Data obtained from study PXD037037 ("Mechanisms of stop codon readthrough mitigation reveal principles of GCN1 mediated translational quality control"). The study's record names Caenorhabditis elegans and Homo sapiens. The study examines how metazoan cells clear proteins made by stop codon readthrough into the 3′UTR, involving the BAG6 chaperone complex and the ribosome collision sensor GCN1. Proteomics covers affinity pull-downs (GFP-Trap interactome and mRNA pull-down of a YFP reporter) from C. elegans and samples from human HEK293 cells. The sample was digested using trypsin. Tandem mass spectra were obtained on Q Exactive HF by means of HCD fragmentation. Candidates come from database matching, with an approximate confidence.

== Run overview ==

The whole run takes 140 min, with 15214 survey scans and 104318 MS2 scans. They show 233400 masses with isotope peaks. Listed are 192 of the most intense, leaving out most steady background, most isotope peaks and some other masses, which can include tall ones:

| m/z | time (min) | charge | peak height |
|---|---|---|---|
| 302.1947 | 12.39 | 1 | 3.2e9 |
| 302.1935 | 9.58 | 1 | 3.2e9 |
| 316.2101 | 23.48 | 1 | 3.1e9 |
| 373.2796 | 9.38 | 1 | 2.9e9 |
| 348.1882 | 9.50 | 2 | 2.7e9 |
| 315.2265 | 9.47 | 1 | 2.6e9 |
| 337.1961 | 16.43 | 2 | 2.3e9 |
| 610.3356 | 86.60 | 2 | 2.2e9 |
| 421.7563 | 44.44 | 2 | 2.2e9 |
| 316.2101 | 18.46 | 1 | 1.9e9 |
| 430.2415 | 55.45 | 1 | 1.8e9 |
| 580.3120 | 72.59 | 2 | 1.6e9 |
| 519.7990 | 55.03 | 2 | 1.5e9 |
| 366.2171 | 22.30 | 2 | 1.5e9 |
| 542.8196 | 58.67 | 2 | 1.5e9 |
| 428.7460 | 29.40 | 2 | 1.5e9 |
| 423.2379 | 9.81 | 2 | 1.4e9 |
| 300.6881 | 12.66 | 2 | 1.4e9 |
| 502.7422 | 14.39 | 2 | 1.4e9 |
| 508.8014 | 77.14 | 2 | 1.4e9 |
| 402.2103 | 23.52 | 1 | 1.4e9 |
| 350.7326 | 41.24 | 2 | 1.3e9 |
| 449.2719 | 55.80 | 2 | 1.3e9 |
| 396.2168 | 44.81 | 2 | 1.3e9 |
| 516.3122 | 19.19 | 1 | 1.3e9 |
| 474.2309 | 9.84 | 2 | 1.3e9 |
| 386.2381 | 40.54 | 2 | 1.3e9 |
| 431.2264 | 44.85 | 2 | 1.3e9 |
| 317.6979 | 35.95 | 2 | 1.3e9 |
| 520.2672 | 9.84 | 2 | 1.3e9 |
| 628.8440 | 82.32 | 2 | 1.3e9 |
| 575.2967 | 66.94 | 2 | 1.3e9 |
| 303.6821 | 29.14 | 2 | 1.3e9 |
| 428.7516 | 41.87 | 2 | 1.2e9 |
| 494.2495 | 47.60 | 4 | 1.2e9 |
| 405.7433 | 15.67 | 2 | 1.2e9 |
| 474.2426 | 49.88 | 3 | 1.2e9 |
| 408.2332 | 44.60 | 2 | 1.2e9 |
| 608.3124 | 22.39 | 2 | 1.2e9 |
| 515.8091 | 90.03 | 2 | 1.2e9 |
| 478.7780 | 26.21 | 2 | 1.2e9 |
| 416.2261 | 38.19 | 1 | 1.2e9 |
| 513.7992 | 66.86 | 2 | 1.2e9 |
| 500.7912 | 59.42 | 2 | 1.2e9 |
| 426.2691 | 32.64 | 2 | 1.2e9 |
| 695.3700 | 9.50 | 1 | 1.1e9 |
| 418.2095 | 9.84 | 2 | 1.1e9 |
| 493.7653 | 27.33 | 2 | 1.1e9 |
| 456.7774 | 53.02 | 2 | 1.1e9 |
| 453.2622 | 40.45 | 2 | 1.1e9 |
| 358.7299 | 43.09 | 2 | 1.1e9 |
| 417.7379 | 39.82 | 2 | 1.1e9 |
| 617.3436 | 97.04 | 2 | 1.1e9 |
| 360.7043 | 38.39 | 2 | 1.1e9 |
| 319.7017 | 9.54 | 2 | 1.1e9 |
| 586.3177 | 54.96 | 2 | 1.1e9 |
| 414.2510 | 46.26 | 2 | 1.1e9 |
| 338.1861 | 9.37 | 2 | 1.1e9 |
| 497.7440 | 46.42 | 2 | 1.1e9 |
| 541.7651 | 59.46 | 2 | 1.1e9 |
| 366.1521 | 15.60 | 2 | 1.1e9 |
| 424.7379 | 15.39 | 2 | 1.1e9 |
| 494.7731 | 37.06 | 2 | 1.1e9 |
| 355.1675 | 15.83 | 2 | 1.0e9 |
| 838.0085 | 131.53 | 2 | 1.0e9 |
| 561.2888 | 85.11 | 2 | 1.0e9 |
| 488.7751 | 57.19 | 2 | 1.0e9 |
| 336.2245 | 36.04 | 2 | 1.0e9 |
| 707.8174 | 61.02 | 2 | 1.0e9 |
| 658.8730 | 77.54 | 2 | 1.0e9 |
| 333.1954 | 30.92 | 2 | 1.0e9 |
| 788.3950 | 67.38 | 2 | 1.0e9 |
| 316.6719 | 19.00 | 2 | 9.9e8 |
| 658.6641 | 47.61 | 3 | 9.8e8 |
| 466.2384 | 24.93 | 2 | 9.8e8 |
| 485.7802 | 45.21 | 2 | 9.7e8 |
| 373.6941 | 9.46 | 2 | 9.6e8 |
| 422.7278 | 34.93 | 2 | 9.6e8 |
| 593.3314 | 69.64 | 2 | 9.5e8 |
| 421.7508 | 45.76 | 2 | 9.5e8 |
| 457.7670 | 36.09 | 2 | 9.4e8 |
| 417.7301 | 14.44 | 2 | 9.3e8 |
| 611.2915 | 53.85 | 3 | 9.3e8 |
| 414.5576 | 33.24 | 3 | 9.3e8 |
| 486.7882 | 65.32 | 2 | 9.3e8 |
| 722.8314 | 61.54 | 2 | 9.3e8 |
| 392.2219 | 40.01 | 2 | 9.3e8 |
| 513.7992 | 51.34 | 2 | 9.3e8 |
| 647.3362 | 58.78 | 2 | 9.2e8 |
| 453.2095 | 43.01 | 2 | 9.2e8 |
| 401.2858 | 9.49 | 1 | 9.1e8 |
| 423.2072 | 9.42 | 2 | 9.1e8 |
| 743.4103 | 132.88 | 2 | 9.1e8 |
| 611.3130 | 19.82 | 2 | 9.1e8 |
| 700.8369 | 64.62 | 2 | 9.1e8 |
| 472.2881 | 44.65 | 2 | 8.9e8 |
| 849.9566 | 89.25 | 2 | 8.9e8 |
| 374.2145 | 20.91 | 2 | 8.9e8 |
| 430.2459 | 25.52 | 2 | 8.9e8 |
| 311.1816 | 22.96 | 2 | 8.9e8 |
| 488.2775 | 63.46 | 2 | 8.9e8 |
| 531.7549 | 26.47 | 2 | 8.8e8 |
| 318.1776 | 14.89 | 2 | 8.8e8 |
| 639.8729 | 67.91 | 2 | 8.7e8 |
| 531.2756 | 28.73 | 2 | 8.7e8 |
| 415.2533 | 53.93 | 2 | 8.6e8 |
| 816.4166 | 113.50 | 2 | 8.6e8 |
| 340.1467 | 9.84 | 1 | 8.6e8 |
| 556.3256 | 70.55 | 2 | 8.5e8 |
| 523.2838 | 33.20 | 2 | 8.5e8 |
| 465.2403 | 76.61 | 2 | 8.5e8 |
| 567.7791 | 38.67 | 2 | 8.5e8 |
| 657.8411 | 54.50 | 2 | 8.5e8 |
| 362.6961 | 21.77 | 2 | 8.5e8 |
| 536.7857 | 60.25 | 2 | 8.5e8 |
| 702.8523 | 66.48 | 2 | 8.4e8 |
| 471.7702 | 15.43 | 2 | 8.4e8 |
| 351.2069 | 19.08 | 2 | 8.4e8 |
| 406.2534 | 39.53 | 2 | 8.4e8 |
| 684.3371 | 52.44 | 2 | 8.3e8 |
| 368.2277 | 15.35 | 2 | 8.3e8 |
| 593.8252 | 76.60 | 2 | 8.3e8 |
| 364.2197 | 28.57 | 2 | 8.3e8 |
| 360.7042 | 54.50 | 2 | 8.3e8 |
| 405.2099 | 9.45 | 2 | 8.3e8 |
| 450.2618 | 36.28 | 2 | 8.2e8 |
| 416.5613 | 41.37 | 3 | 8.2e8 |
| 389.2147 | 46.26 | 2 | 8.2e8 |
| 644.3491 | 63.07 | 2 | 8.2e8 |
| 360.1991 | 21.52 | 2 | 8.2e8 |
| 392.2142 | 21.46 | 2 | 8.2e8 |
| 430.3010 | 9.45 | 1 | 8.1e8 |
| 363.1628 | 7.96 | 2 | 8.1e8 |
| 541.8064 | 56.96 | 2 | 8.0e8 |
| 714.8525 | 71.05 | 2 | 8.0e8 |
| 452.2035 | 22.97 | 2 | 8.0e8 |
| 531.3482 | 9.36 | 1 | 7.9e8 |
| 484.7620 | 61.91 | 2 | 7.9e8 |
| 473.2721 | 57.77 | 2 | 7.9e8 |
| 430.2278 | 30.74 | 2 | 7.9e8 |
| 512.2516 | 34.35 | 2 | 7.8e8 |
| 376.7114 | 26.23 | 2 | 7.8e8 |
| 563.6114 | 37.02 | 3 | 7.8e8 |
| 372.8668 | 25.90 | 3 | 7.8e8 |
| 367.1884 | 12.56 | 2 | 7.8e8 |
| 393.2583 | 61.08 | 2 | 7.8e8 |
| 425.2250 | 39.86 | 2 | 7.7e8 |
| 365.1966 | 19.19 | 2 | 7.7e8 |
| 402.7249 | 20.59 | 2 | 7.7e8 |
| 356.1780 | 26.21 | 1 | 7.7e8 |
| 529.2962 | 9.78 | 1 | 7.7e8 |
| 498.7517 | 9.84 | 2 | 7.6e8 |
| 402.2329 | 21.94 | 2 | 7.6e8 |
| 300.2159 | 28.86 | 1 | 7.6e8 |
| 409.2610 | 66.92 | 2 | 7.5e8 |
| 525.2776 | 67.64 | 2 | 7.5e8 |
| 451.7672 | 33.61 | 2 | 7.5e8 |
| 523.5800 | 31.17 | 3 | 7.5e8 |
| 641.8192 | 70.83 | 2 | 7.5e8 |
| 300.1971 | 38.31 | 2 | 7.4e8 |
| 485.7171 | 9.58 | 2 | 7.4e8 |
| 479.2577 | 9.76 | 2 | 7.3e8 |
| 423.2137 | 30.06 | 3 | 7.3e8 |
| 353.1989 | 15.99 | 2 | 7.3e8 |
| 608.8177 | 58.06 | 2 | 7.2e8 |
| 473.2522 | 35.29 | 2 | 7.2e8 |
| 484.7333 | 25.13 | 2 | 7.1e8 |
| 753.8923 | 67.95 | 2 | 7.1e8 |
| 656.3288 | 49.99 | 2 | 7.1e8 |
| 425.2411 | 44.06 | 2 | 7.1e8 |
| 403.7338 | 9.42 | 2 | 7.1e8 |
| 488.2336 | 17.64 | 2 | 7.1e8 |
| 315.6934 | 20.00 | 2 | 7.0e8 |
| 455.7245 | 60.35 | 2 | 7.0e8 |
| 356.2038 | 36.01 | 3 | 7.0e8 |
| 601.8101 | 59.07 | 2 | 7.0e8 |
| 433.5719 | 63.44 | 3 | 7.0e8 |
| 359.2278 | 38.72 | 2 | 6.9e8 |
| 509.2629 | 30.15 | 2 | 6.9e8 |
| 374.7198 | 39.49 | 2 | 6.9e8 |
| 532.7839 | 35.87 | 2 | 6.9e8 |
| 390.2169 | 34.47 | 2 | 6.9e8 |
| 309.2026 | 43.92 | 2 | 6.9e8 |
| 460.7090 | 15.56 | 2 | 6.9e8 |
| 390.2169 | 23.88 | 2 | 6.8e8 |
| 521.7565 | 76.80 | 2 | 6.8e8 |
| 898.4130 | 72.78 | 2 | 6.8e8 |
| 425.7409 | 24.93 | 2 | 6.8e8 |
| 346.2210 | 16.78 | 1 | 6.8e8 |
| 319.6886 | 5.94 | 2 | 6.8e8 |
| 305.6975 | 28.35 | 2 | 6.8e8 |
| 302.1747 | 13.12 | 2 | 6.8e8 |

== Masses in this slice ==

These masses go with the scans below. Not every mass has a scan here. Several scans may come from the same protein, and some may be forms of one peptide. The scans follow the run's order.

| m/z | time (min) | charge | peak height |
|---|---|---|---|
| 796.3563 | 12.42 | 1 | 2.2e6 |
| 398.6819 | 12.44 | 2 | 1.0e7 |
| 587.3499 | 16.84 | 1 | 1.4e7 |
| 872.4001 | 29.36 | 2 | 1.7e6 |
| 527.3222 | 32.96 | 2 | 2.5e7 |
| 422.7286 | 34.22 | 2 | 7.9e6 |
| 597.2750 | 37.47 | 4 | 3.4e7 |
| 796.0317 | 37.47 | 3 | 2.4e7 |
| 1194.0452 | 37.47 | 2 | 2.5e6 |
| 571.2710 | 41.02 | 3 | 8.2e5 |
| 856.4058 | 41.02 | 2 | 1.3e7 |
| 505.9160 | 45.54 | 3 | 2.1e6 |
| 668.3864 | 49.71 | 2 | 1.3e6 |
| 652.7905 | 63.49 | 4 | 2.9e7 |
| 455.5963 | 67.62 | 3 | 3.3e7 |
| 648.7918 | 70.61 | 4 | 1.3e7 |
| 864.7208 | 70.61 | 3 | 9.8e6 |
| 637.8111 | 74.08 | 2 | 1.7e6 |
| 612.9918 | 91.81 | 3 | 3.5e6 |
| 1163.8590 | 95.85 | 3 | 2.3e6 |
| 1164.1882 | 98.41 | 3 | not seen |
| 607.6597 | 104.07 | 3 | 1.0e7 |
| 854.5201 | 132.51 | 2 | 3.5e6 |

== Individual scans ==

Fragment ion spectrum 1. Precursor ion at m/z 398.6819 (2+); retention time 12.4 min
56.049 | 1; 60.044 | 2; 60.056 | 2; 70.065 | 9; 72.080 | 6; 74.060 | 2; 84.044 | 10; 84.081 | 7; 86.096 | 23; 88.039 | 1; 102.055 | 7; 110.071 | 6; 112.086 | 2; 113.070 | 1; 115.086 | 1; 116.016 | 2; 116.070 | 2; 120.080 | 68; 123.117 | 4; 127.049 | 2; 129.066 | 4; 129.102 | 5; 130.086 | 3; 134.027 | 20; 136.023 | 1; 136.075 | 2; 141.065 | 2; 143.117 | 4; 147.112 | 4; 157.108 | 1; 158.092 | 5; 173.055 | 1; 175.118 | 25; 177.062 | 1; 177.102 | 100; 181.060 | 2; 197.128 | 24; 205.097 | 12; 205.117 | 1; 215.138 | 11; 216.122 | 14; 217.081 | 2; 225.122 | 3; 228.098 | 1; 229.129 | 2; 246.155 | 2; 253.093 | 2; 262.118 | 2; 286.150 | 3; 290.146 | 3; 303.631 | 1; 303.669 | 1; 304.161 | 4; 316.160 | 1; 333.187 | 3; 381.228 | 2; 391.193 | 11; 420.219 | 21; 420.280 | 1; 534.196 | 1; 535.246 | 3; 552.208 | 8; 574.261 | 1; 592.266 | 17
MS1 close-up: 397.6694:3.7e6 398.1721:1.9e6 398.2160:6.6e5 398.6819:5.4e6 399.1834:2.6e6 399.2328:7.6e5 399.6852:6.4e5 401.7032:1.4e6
Best match: GFGDSSAR
Assignment confidence: 99%
Source protein: Zinc finger protein 48 (ZNF48, Q96MX3, Homo sapiens)
Peak identities: 177.102 (a2), 120.080 (imm F), 175.118 (y1), 420.219 (y4), 592.266 (y6), 205.097 (b2), 158.092 (y1-NH3), 333.187 (y3), 535.246 (y5), 112.086 (imm R-NH3), 60.044 (imm S), 246.155 (y2), 262.118 (b3), 229.129 (y2-NH3), 173.055 (GD internal), 316.160 (y3-NH3), 88.039 (imm D), 574.261 (y6-H2O), 157.108 (y1-H2O)

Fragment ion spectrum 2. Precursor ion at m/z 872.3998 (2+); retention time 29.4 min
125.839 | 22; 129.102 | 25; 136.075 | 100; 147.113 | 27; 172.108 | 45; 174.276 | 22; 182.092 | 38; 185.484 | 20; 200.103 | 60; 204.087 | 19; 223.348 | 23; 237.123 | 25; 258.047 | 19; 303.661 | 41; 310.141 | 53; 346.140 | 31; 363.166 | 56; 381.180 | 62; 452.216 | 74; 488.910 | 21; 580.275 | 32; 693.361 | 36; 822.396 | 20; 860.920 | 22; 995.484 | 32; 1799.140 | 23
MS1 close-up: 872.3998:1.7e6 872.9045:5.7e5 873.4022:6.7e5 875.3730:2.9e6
Best match: QAYTGNNSSQIQAAM[Dioxidation]K
Assignment confidence: 90%
Source protein: Mitochondrial import receptor subunit TOM70 (TOMM70, O94826, Homo sapiens)
Peak identities: 136.075 (imm Y), 452.216 (y4), 381.180 (y3), 200.103 (b2), 363.166 (b3), 310.141 (y2), 172.108 (a2), 182.092 (b2-H2O), 693.361 (y6), 995.484 (y9), 580.275 (y5), 346.140 (b3-NH3), 147.113 (y1), 129.102 (y1-H2O)

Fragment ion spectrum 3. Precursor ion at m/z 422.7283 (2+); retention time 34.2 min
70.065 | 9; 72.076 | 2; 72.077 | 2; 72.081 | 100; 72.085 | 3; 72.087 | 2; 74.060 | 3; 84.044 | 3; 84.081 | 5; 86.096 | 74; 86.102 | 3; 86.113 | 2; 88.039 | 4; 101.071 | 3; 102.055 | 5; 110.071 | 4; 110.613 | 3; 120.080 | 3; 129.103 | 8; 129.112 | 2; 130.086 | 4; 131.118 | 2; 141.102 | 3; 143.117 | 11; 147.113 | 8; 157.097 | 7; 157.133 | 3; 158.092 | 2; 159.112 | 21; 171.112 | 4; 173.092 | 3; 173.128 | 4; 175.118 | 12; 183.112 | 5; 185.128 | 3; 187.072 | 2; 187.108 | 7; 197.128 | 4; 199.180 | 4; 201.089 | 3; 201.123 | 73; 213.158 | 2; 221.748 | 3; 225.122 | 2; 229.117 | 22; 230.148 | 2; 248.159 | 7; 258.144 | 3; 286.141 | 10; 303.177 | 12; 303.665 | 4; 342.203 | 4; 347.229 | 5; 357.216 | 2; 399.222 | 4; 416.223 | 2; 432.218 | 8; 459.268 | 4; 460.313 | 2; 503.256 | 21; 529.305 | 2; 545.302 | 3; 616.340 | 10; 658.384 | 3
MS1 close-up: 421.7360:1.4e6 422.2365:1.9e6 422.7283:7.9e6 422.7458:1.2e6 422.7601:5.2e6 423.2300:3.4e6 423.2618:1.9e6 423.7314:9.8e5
Best match: DLLAEQR
Assignment confidence: 98%
Source protein: Protein THEM6 (THEM6, Q8WUY1, Homo sapiens)
Peak identities: 86.096 (imm L/I), 201.123 (a2), 229.117 (b2), 503.256 (y4), 175.118 (y1), 303.177 (y2), 616.340 (y5), 432.218 (y3), 102.055 (imm E), 88.039 (a1), 342.203 (b3), 101.071 (imm Q), 157.133 (LA-CO internal), 84.044 (imm E-H2O), 185.128 (LA internal), 129.112 (imm R), 158.092 (y1-NH3)

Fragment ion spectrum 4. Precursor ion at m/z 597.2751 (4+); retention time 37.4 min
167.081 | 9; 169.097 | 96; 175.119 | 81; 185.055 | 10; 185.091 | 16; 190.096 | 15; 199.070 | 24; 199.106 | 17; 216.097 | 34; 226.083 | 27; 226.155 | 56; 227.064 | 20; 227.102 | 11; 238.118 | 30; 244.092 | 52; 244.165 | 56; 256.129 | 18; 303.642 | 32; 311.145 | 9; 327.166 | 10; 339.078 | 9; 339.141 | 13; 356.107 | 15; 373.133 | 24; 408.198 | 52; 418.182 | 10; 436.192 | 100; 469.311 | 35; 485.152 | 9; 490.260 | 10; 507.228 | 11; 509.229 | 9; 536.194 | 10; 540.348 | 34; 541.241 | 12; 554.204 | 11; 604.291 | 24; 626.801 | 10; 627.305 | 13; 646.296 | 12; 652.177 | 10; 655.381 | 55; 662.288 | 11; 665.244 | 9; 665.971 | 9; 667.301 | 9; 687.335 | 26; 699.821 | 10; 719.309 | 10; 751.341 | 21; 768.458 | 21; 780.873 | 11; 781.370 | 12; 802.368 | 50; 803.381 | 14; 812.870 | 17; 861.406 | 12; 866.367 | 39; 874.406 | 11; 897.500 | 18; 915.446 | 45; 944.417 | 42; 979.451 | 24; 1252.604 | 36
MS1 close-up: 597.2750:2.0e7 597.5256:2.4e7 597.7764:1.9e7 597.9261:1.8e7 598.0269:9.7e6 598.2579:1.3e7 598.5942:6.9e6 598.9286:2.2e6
Best match: ASPAPGSGHPEGPGAHLDM[Oxidation]NSLDR
Assignment confidence: 90%
Source protein: Mitochondrial import receptor subunit TOM70 (TOMM70, O94826, Homo sapiens)
Peak identities: 175.119 (y1), 802.368 (y7-CH4SO), 915.446 (y8-CH4SO), 944.417 (y18-H2O++), 866.367 (y7), 238.118 (b3-H2O), 979.451 (y8), 751.341 (y6), 256.129 (b3), 812.870 (y15++), 781.370 (y15-CH4SO++ isotope), 780.873 (y15-CH4SO++), 327.166 (b4), 490.260 (y4), 699.821 (y13++)

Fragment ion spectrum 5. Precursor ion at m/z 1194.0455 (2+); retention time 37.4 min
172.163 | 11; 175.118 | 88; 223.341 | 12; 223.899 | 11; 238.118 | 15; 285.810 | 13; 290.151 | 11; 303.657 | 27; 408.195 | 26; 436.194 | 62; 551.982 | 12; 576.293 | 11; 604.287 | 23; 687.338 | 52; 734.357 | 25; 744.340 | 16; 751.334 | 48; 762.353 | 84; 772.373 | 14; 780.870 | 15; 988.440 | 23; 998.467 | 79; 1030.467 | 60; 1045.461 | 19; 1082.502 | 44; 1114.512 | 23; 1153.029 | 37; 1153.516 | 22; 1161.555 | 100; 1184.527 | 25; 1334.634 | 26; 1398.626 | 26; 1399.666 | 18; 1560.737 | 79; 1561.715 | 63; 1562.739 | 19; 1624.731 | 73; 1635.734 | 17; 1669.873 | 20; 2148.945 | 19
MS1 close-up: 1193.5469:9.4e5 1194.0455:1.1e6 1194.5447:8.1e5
Best match: ASPAPGSGHPEGPGAHLDM[Oxidation]NSLDR as its M+1 isotope
Assignment confidence: 90%
Source protein: Mitochondrial import receptor subunit TOM70 (TOMM70, O94826, Homo sapiens)
Peak identities: 175.118 (y1), 762.353 (b9), 998.467 (y20-CH4SO++), 1560.737 (y15-CH4SO), 1624.731 (y15), 436.194 (PGSGH internal), 1030.467 (y20++), 687.338 (y6-CH4SO), 751.334 (y6), 1082.502 (y22-CH4SO++), 1334.634 (y13-CH4SO), 1398.626 (y13), 734.357 (a9), 1184.527 (p-H2O++), 1114.512 (y22++), 988.440 (b11), 1045.461 (b12), 1635.734 (b18), 744.340 (b9-H2O), 238.118 (b3-H2O), 290.151 (y2)

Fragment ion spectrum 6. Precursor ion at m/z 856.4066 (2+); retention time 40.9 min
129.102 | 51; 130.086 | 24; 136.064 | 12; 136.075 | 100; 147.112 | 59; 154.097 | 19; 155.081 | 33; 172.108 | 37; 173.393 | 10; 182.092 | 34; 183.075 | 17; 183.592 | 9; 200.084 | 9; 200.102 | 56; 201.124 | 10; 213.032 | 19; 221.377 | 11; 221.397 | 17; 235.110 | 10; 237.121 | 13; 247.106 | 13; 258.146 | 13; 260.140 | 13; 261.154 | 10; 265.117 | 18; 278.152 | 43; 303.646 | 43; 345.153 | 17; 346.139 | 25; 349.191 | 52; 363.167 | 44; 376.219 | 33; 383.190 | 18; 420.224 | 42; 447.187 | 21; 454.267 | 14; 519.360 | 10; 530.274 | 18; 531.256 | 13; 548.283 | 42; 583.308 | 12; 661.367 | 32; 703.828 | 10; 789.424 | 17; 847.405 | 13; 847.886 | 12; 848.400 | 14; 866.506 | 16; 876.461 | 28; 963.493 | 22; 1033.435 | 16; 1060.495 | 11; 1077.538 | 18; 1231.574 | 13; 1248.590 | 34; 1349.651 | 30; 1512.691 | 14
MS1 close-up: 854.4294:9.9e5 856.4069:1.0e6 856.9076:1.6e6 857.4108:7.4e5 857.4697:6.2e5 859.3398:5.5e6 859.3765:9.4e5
Relative to scan 2, the neutral mass is about 31.99 Da lighter. Shared peaks include that scan's b2, b3 and y1. Moved by the same mass: scan 2's y2 to 278.152, y3 to 349.191, y4 to 420.224, y5 to 548.283, y6 to 661.367.
Best match: QAYTGNNSSQIQAAMK
Assignment confidence: 99%
Source protein: Mitochondrial import receptor subunit TOM70 (TOMM70, O94826, Homo sapiens)
Peak identities: 136.075 (imm Y), 147.112 (y1), 200.102 (b2), 349.191 (y3), 129.102 (y1-H2O), 363.167 (b3), 278.152 (y2), 548.283 (y5), 420.224 (y4), 172.108 (a2), 182.092 (b2-H2O), 1248.590 (y12), 661.367 (y6), 1349.651 (y13), 876.461 (y8), 346.139 (b3-NH3), 130.086 (y1-NH3), 963.493 (y9), 447.187 (b4-NH3), 530.274 (y10-H2O++), 1077.538 (y10), 265.117 (YT internal), 183.075 (b2-NH3), 345.153 (b3-H2O), 789.424 (y7), 1033.435 (b10-H2O), 1512.691 (y14), 847.405 (p-H2O++), 1231.574 (y12-NH3), 237.121 (YT-CO internal), 247.106 (YT-H2O internal), 531.256 (y5-NH3), 260.140 (y2-H2O), 847.886 (p-NH3++), 1060.495 (y10-NH3)

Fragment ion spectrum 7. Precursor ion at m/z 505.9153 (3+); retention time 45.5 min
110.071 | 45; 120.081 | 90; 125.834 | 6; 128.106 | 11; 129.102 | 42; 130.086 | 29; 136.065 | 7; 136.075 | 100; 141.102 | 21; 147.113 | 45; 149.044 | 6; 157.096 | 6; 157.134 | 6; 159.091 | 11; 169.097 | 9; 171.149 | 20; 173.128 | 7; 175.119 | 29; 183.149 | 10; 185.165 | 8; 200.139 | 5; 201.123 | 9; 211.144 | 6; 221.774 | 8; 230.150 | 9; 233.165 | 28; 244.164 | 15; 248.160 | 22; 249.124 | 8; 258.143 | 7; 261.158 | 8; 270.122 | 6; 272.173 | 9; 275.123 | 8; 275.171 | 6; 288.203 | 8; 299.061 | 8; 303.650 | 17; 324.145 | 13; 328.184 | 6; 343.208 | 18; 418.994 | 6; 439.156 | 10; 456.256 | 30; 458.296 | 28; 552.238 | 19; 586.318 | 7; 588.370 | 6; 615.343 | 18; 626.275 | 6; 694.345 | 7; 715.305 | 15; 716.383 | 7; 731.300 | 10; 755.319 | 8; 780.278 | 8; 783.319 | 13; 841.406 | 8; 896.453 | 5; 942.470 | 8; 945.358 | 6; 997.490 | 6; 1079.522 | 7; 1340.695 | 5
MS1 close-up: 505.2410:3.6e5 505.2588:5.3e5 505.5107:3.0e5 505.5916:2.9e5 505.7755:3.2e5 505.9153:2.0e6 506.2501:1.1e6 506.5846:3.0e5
Best match: not identified

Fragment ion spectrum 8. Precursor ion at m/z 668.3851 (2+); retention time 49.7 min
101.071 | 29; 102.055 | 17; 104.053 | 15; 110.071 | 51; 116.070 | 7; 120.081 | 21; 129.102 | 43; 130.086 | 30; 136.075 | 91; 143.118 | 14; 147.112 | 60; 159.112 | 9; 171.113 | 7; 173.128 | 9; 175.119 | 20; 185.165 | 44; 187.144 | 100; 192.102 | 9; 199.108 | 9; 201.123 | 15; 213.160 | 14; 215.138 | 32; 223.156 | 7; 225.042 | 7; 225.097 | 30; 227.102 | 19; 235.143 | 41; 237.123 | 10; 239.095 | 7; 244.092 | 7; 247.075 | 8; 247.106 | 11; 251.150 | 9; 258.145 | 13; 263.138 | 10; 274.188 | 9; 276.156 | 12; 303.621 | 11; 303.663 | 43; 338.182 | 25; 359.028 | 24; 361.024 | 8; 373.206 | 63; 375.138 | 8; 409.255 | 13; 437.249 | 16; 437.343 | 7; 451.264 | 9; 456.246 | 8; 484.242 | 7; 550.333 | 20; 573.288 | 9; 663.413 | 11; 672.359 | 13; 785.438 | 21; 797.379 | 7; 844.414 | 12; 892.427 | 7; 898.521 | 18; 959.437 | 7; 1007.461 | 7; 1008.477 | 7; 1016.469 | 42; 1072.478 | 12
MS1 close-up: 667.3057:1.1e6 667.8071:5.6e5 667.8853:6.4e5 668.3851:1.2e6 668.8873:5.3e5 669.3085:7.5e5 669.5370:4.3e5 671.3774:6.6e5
Best match: IVSHLLVAEPEK as its M+1 isotope
Assignment confidence: 99%
Source protein: Estrogen-related receptor gamma (ESRRG, P62508, Homo sapiens)
Peak identities: 373.206 (y3), 147.112 (y1), 110.071 (imm H), 185.165 (a2), 129.102 (y1-H2O), 130.086 (y1-NH3), 338.182 (SHL internal), 785.438 (y7), 550.333 (b5), 898.521 (y8), 102.055 (imm E), 437.249 (b4), 213.160 (b2), 672.359 (y6), 258.145 (y2-H2O), 409.255 (a4), 276.156 (y2), 663.413 (b6), 451.264 (SHLL internal), 573.288 (y5), 484.242 (y4-H2O)

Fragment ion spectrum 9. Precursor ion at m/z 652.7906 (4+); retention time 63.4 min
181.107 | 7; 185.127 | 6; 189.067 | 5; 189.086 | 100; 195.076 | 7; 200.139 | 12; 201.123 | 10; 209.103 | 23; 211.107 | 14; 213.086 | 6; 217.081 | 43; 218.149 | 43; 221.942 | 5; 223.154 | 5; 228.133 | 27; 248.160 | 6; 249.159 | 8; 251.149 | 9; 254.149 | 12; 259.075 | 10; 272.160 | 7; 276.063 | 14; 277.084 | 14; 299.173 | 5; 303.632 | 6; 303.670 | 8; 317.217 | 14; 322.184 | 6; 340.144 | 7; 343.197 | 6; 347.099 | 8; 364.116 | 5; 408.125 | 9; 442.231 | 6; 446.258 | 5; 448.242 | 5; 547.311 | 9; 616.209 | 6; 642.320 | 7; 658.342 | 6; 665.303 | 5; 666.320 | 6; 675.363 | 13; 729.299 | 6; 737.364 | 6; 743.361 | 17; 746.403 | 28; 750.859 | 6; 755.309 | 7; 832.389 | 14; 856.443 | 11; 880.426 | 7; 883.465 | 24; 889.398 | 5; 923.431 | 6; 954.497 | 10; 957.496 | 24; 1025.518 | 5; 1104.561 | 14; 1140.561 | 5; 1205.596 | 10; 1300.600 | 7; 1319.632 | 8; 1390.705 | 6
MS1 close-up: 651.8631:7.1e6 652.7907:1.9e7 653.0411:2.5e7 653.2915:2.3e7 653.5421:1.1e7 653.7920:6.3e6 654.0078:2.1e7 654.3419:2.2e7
Best match: SEM[Oxidation]EMAHLYSLC[Carbamidomethyl]DAAHAQTEVAK
Assignment confidence: 75%
Alternative assignments: SEMEM[Oxidation]AHLYSLC[Carbamidomethyl]DAAHAQTEVAK, probability 20%
Source protein: Mitochondrial import receptor subunit TOM70 (TOMM70, O94826, Homo sapiens)
Peak identities, taking the likeliest candidate: 189.086 (a2), 217.081 (b2), 218.149 (y2), 746.403 (y7), 883.465 (y8), 209.103 (AH internal), 276.063 (C[Carbamidomethyl]D internal), 832.389 (y15++), 277.084 (EM[Oxidation] internal), 317.217 (y3), 675.363 (y6), 200.139 (y2-H2O), 259.075 (EM[Oxidation]-H2O internal), 954.497 (y9), 201.123 (y2-NH3), 408.125 (M[Oxidation]EM internal), 251.149 (HL internal), 547.311 (y5), 347.099 (C[Carbamidomethyl]DA internal), 181.107 (AH-CO internal), 880.426 (y16-NH3++), 1300.600 (y12), 340.144 (MAH internal), 442.231 (y8++), 750.859 (y14++), 658.342 (y6-NH3), 322.184 (AHL internal), 446.258 (y4), 364.116 (b3), 223.154 (HL-CO internal), 1140.561 (y11)

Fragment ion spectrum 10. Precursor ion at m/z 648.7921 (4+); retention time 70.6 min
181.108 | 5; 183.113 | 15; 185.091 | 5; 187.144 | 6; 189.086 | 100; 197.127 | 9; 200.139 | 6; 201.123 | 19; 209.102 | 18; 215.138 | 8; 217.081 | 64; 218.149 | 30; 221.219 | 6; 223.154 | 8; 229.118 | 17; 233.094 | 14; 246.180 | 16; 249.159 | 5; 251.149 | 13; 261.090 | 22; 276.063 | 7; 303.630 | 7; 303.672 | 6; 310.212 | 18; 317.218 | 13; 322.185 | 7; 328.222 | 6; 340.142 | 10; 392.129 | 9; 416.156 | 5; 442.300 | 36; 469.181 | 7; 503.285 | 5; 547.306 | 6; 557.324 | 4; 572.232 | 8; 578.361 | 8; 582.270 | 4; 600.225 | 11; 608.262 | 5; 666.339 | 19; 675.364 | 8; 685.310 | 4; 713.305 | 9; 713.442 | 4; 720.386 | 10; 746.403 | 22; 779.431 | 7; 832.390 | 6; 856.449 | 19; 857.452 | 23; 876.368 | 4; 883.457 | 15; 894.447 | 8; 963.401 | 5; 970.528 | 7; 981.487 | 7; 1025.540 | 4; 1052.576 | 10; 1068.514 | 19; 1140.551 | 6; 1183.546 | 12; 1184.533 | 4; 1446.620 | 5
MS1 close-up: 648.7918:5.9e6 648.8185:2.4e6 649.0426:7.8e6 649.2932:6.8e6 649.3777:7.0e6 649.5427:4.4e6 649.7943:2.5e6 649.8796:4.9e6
Best match: SEMEMAHLYSLC[Carbamidomethyl]DAAHAQTEVAK
Assignment confidence: 90%
Source protein: Mitochondrial import receptor subunit TOM70 (TOMM70, O94826, Homo sapiens)
Peak identities: 189.086 (a2), 217.081 (b2), 218.149 (y2), 746.403 (y7), 201.123 (y2-NH3), 883.457 (y8), 317.218 (y3), 340.142 (MAH internal), 392.129 (MEM internal), 675.364 (y6), 322.185 (AHL internal), 1140.551 (y11), 200.139 (y2-H2O), 547.306 (y5), 832.390 (y15++), 1025.540 (y10)
Likely also present: LTLLHYDPVVK, charge 2, m/z 649.38; its peaks: 215.138 (b2), 246.180 (y2), 328.222 (b3), 442.300 (y4), 557.324 (y5), 578.361 (b5), 720.386 (y6), 856.449 (b7), 857.452 (y7), 970.528 (y8), 1052.576 (b9)

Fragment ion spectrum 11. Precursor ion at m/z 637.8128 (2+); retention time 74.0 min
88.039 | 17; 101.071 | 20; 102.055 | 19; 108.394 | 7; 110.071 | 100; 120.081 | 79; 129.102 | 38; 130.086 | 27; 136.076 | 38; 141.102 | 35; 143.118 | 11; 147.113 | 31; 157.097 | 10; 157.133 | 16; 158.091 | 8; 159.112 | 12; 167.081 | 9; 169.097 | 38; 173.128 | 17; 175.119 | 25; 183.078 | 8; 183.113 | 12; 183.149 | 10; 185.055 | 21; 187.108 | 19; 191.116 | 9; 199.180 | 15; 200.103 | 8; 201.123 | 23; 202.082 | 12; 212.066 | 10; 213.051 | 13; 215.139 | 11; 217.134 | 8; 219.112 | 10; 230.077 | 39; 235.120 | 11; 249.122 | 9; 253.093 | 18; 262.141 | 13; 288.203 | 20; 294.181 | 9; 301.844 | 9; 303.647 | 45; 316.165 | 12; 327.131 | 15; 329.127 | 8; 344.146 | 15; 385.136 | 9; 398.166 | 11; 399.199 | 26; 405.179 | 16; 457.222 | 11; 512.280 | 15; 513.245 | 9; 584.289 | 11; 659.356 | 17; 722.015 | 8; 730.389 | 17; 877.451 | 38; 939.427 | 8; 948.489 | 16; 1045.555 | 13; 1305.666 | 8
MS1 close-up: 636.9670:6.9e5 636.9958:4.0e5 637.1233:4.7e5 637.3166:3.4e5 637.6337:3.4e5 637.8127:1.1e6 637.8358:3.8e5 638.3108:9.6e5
Best match: DNPAFAFLHDK
Assignment confidence: 99%
Source protein: SURP and G-patch domain-containing protein 1 (SUGP1, Q8IWZ8, Homo sapiens)
Peak identities: 110.071 (imm H), 120.081 (imm F), 230.077 (b2), 169.097 (PA internal), 877.451 (y7), 129.102 (y1-H2O), 141.102 (PA-CO internal), 147.113 (y1), 130.086 (y1-NH3), 399.199 (y3), 253.093 (HD internal), 88.039 (a1), 659.356 (y5), 730.389 (y6), 948.489 (y8), 512.280 (y4), 327.131 (b3), 213.051 (b2-NH3), 1045.555 (y9), 262.141 (y2), 202.082 (a2), 316.165 (PAF internal), 398.166 (b4), 212.066 (b2-H2O), 219.112 (AF internal), 513.245 (FLHD internal)

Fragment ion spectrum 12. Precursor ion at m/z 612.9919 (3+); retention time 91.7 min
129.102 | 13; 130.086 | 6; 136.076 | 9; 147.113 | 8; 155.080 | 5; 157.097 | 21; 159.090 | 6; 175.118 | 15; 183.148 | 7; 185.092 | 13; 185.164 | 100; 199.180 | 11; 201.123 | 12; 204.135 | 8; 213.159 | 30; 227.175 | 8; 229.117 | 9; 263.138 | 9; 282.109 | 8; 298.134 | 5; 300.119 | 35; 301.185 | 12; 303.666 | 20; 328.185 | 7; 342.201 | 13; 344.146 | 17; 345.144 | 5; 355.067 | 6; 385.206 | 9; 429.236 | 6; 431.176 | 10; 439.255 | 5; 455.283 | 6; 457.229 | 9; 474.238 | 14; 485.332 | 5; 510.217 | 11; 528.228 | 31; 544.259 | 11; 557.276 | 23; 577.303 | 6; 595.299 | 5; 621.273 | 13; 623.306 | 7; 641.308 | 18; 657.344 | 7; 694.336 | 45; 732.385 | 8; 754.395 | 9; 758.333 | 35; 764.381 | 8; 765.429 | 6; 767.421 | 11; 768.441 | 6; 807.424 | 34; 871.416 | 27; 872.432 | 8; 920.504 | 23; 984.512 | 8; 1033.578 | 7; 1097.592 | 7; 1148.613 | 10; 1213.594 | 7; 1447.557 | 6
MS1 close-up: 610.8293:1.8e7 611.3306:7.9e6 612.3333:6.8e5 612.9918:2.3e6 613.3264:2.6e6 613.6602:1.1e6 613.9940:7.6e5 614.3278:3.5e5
Best match: VLPSDLDLLLHM[Oxidation]NNAR
Assignment confidence: 99%
Source protein: Protein THEM6 (THEM6, Q8WUY1, Homo sapiens)
Peak identities: 185.164 (a2), 694.336 (y6-CH4SO), 300.119 (PSD internal), 758.333 (y6), 528.228 (PSDLD internal), 213.159 (b2), 871.416 (y7), 557.276 (y5-CH4SO), 920.504 (y8-CH4SO), 641.308 (PSDLDL internal), 344.146 (DLD internal), 175.118 (y1), 474.238 (y4), 621.273 (y5), 342.201 (LDL internal), 431.176 (SDLD internal), 1148.613 (y10-CH4SO), 457.229 (DLDL internal), 764.381 (y13++), 984.512 (y8), 282.109 (PSD-H2O internal), 732.385 (y13-CH4SO++), 1097.592 (y9), 455.283 (LDLL internal)

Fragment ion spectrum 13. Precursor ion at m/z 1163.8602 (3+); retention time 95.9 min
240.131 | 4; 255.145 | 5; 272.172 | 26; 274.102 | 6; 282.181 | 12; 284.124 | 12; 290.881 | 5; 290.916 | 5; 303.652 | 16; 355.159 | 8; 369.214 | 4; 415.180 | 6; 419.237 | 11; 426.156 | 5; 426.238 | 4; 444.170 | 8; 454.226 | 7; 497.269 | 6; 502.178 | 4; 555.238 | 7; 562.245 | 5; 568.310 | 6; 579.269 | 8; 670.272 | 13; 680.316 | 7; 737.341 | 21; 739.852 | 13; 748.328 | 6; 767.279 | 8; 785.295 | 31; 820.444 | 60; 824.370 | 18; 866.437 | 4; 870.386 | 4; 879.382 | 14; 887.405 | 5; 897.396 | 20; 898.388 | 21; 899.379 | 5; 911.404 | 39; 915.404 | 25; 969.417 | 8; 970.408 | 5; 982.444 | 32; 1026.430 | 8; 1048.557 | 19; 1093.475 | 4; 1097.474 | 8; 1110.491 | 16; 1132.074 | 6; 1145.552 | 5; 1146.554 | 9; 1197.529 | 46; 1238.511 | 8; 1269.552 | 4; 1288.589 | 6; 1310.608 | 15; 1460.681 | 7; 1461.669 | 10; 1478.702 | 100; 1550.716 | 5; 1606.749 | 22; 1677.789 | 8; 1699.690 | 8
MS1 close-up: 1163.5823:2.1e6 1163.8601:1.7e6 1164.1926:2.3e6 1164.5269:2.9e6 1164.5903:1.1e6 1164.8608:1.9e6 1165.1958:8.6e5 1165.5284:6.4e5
Best match: SEGSTPADGLPGEAAEDDLAGAPALSQASSGTC[Carbamidomethyl]FPR
Assignment confidence: 99%
Source protein: SURP and G-patch domain-containing protein 2 (SUGP2, Q8IX01, Homo sapiens)
Peak identities: 1478.702 (y14), 1197.529 (y11), 911.404 (y8), 982.444 (y9), 272.172 (y2), 915.404 (b10), 1606.749 (y16), 737.341 (y6), 897.396 (b10-H2O), 824.370 (y7), 1110.491 (y10), 1310.608 (y12), 739.852 (y14++), 284.124 (PAD internal), 282.181 (PAL internal), 419.237 (y3), 1461.669 (y14-NH3), 1677.789 (y17), 579.269 (y4), 444.170 (b5-H2O), 1699.690 (b18), 355.159 (PGEA internal), 555.238 (PGEAAE internal), 454.226 (PADGL internal), 680.316 (y5), 1460.681 (y14-H2O), 274.102 (b3), 497.269 (PALSQ internal), 568.310 (PALSQA internal), 415.180 (DDLA internal), 255.145 (y2-NH3), 562.245 (y4-NH3), 887.405 (a10), 240.131 (APA internal), 1093.475 (y10-NH3), 1269.552 (b14), 369.214 (PALS internal)

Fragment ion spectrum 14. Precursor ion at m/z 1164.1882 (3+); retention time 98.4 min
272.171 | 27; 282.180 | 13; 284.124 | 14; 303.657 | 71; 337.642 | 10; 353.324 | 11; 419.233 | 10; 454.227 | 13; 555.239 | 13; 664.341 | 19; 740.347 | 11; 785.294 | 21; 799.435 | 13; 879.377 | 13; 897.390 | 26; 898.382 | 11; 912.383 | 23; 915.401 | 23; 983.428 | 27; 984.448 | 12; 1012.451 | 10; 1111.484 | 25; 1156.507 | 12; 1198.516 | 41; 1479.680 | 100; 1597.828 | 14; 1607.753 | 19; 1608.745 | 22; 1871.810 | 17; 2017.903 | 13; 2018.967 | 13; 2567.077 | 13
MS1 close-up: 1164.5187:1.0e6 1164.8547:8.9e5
Best match: not identified

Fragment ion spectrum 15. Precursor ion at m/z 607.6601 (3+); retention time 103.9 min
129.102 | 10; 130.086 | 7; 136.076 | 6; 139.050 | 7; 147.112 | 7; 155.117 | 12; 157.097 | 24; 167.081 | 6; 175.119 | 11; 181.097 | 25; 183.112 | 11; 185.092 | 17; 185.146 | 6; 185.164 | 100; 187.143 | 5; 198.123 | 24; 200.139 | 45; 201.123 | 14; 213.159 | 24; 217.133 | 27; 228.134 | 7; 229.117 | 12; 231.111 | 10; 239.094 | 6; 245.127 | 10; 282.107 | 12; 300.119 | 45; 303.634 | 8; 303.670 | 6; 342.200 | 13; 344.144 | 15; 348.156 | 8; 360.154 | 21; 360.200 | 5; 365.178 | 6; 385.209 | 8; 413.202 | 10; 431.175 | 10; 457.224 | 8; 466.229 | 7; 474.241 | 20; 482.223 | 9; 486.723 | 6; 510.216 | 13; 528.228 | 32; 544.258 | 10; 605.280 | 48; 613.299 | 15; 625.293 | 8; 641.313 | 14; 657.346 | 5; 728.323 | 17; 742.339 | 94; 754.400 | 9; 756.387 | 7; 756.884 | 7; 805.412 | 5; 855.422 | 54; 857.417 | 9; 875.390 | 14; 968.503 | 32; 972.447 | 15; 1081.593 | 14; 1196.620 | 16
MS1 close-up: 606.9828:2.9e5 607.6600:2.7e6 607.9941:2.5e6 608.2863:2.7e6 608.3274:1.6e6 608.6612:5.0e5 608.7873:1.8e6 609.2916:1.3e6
Compared with scan 12, the neutral mass is about 16.00 Da lighter. Recurring here: that scan's b2, y1 and y4. Moved by the same mass: scan 12's y5 to 605.280, y6 to 742.339, y7 to 855.422, y8 to 968.503, y9 to 1081.593.
Best match: VLPSDLDLLLHMNNAR
Assignment confidence: 99%
Source protein: Protein THEM6 (THEM6, Q8WUY1, Homo sapiens)
Peak identities: 185.164 (a2), 742.339 (y6), 855.422 (y7), 605.280 (y5), 300.119 (PSD internal), 968.503 (y8), 528.228 (PSDLD internal), 213.159 (b2), 474.241 (y4), 1196.620 (y10), 344.144 (DLD internal), 1081.593 (y9), 641.313 (PSDLDL internal), 342.200 (LDL internal), 282.107 (PSD-H2O internal), 175.119 (y1), 413.202 (LPSD internal), 431.175 (SDLD internal), 756.884 (y13++ isotope), 756.387 (y13++), 360.200 (y3)

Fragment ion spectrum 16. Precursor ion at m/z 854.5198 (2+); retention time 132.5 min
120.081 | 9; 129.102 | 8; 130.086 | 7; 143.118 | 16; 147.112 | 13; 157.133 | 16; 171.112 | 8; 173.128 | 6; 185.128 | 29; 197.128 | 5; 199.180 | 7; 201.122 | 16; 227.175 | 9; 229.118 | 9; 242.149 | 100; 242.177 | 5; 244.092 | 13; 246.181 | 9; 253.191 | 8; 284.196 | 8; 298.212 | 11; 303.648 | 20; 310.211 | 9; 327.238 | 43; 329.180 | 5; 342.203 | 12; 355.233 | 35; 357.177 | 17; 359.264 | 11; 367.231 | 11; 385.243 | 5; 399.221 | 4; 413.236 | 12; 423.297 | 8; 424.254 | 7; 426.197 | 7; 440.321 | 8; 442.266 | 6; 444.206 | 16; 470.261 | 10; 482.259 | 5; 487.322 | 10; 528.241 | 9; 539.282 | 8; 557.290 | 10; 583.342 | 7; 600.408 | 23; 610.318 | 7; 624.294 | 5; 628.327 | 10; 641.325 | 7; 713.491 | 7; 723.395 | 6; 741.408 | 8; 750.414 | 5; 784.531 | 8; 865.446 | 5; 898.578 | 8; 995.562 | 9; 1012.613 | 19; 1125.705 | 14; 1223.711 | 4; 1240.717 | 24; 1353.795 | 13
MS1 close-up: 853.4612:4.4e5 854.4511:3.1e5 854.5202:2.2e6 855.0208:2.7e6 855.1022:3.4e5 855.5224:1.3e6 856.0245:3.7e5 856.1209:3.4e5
Best match: LAGLLDLNNAILQLVK
Assignment confidence: 99%
Source protein: Estrogen-related receptor gamma (ESRRG, P62508, Homo sapiens)
Peak identities: 242.149 (b3), 327.238 (a4), 355.233 (b4), 185.128 (b2), 1240.717 (y11), 600.408 (y5), 1012.613 (y9), 157.133 (a2), 143.118 (GL-CO internal), 201.122 (LD-CO internal), 1125.705 (y10), 147.112 (y1), 1353.795 (y12), 342.203 (LLD internal), 359.264 (y3), 298.212 (AIL internal), 487.322 (y4), 246.181 (y2), 229.118 (LD internal), 227.175 (LL internal), 284.196 (GLL internal), 898.578 (y8), 784.531 (y7), 129.102 (y1-H2O), 171.112 (GL internal), 583.342 (b6), 199.180 (LL-CO internal), 713.491 (y6), 130.086 (y1-NH3), 399.221 (GLLD internal)

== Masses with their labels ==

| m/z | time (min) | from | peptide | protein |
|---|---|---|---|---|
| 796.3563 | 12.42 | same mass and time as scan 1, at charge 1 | GFGDSSAR | ZNF48 |
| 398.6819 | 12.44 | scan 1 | GFGDSSAR | ZNF48 |
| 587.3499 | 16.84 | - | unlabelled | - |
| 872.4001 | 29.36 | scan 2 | QAYTGNNSSQIQAAM[Dioxidation]K | TOMM70 |
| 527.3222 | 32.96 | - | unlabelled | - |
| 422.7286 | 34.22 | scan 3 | DLLAEQR | THEM6 |
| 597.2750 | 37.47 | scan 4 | ASPAPGSGHPEGPGAHLDM[Oxidation]NSLDR | TOMM70 |
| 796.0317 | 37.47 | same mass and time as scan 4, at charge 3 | ASPAPGSGHPEGPGAHLDM[Oxidation]NSLDR | TOMM70 |
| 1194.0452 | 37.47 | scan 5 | ASPAPGSGHPEGPGAHLDM[Oxidation]NSLDR as its M+1 isotope | TOMM70 |
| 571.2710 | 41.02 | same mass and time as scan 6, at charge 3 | QAYTGNNSSQIQAAMK | TOMM70 |
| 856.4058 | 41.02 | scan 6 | QAYTGNNSSQIQAAMK | TOMM70 |
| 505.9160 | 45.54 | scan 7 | unlabelled | - |
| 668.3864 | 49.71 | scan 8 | IVSHLLVAEPEK as its M+1 isotope | ESRRG |
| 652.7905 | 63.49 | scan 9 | SEM[Oxidation]EMAHLYSLC[Carbamidomethyl]DAAHAQTEVAK (site uncertain) | TOMM70 |
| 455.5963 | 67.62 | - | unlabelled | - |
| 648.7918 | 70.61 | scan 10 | SEMEMAHLYSLC[Carbamidomethyl]DAAHAQTEVAK | TOMM70 |
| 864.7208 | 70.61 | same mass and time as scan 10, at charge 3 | SEMEMAHLYSLC[Carbamidomethyl]DAAHAQTEVAK | TOMM70 |
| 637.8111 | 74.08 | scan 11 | DNPAFAFLHDK | SUGP1 |
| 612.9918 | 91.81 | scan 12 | VLPSDLDLLLHM[Oxidation]NNAR | THEM6 |
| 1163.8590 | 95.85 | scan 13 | SEGSTPADGLPGEAAEDDLAGAPALSQASSGTC[Carbamidomethyl]FPR | SUGP2 |
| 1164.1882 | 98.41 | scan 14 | unlabelled | - |
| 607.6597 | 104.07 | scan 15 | VLPSDLDLLLHMNNAR | THEM6 |
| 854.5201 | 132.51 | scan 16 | LAGLLDLNNAILQLVK | ESRRG |

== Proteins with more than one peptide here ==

- Scans 2, 4, 5, 6, 9 and 10: 3 peptides of Mitochondrial import receptor subunit TOM70 (TOMM70, O94826, Homo sapiens). These scans cover residues 90-113, 448-463 and 577-599 of its 608 residues.
- Scans 3, 12 and 15: 2 peptides of Protein THEM6 (THEM6, Q8WUY1, Homo sapiens). These scans cover residues 43-49 and 54-69 of its 208 residues.
- Scans 8 and 16: 2 peptides of Estrogen-related receptor gamma (ESRRG, P62508, Homo sapiens). These scans cover residues 237-248 and 339-354 of its 458 residues.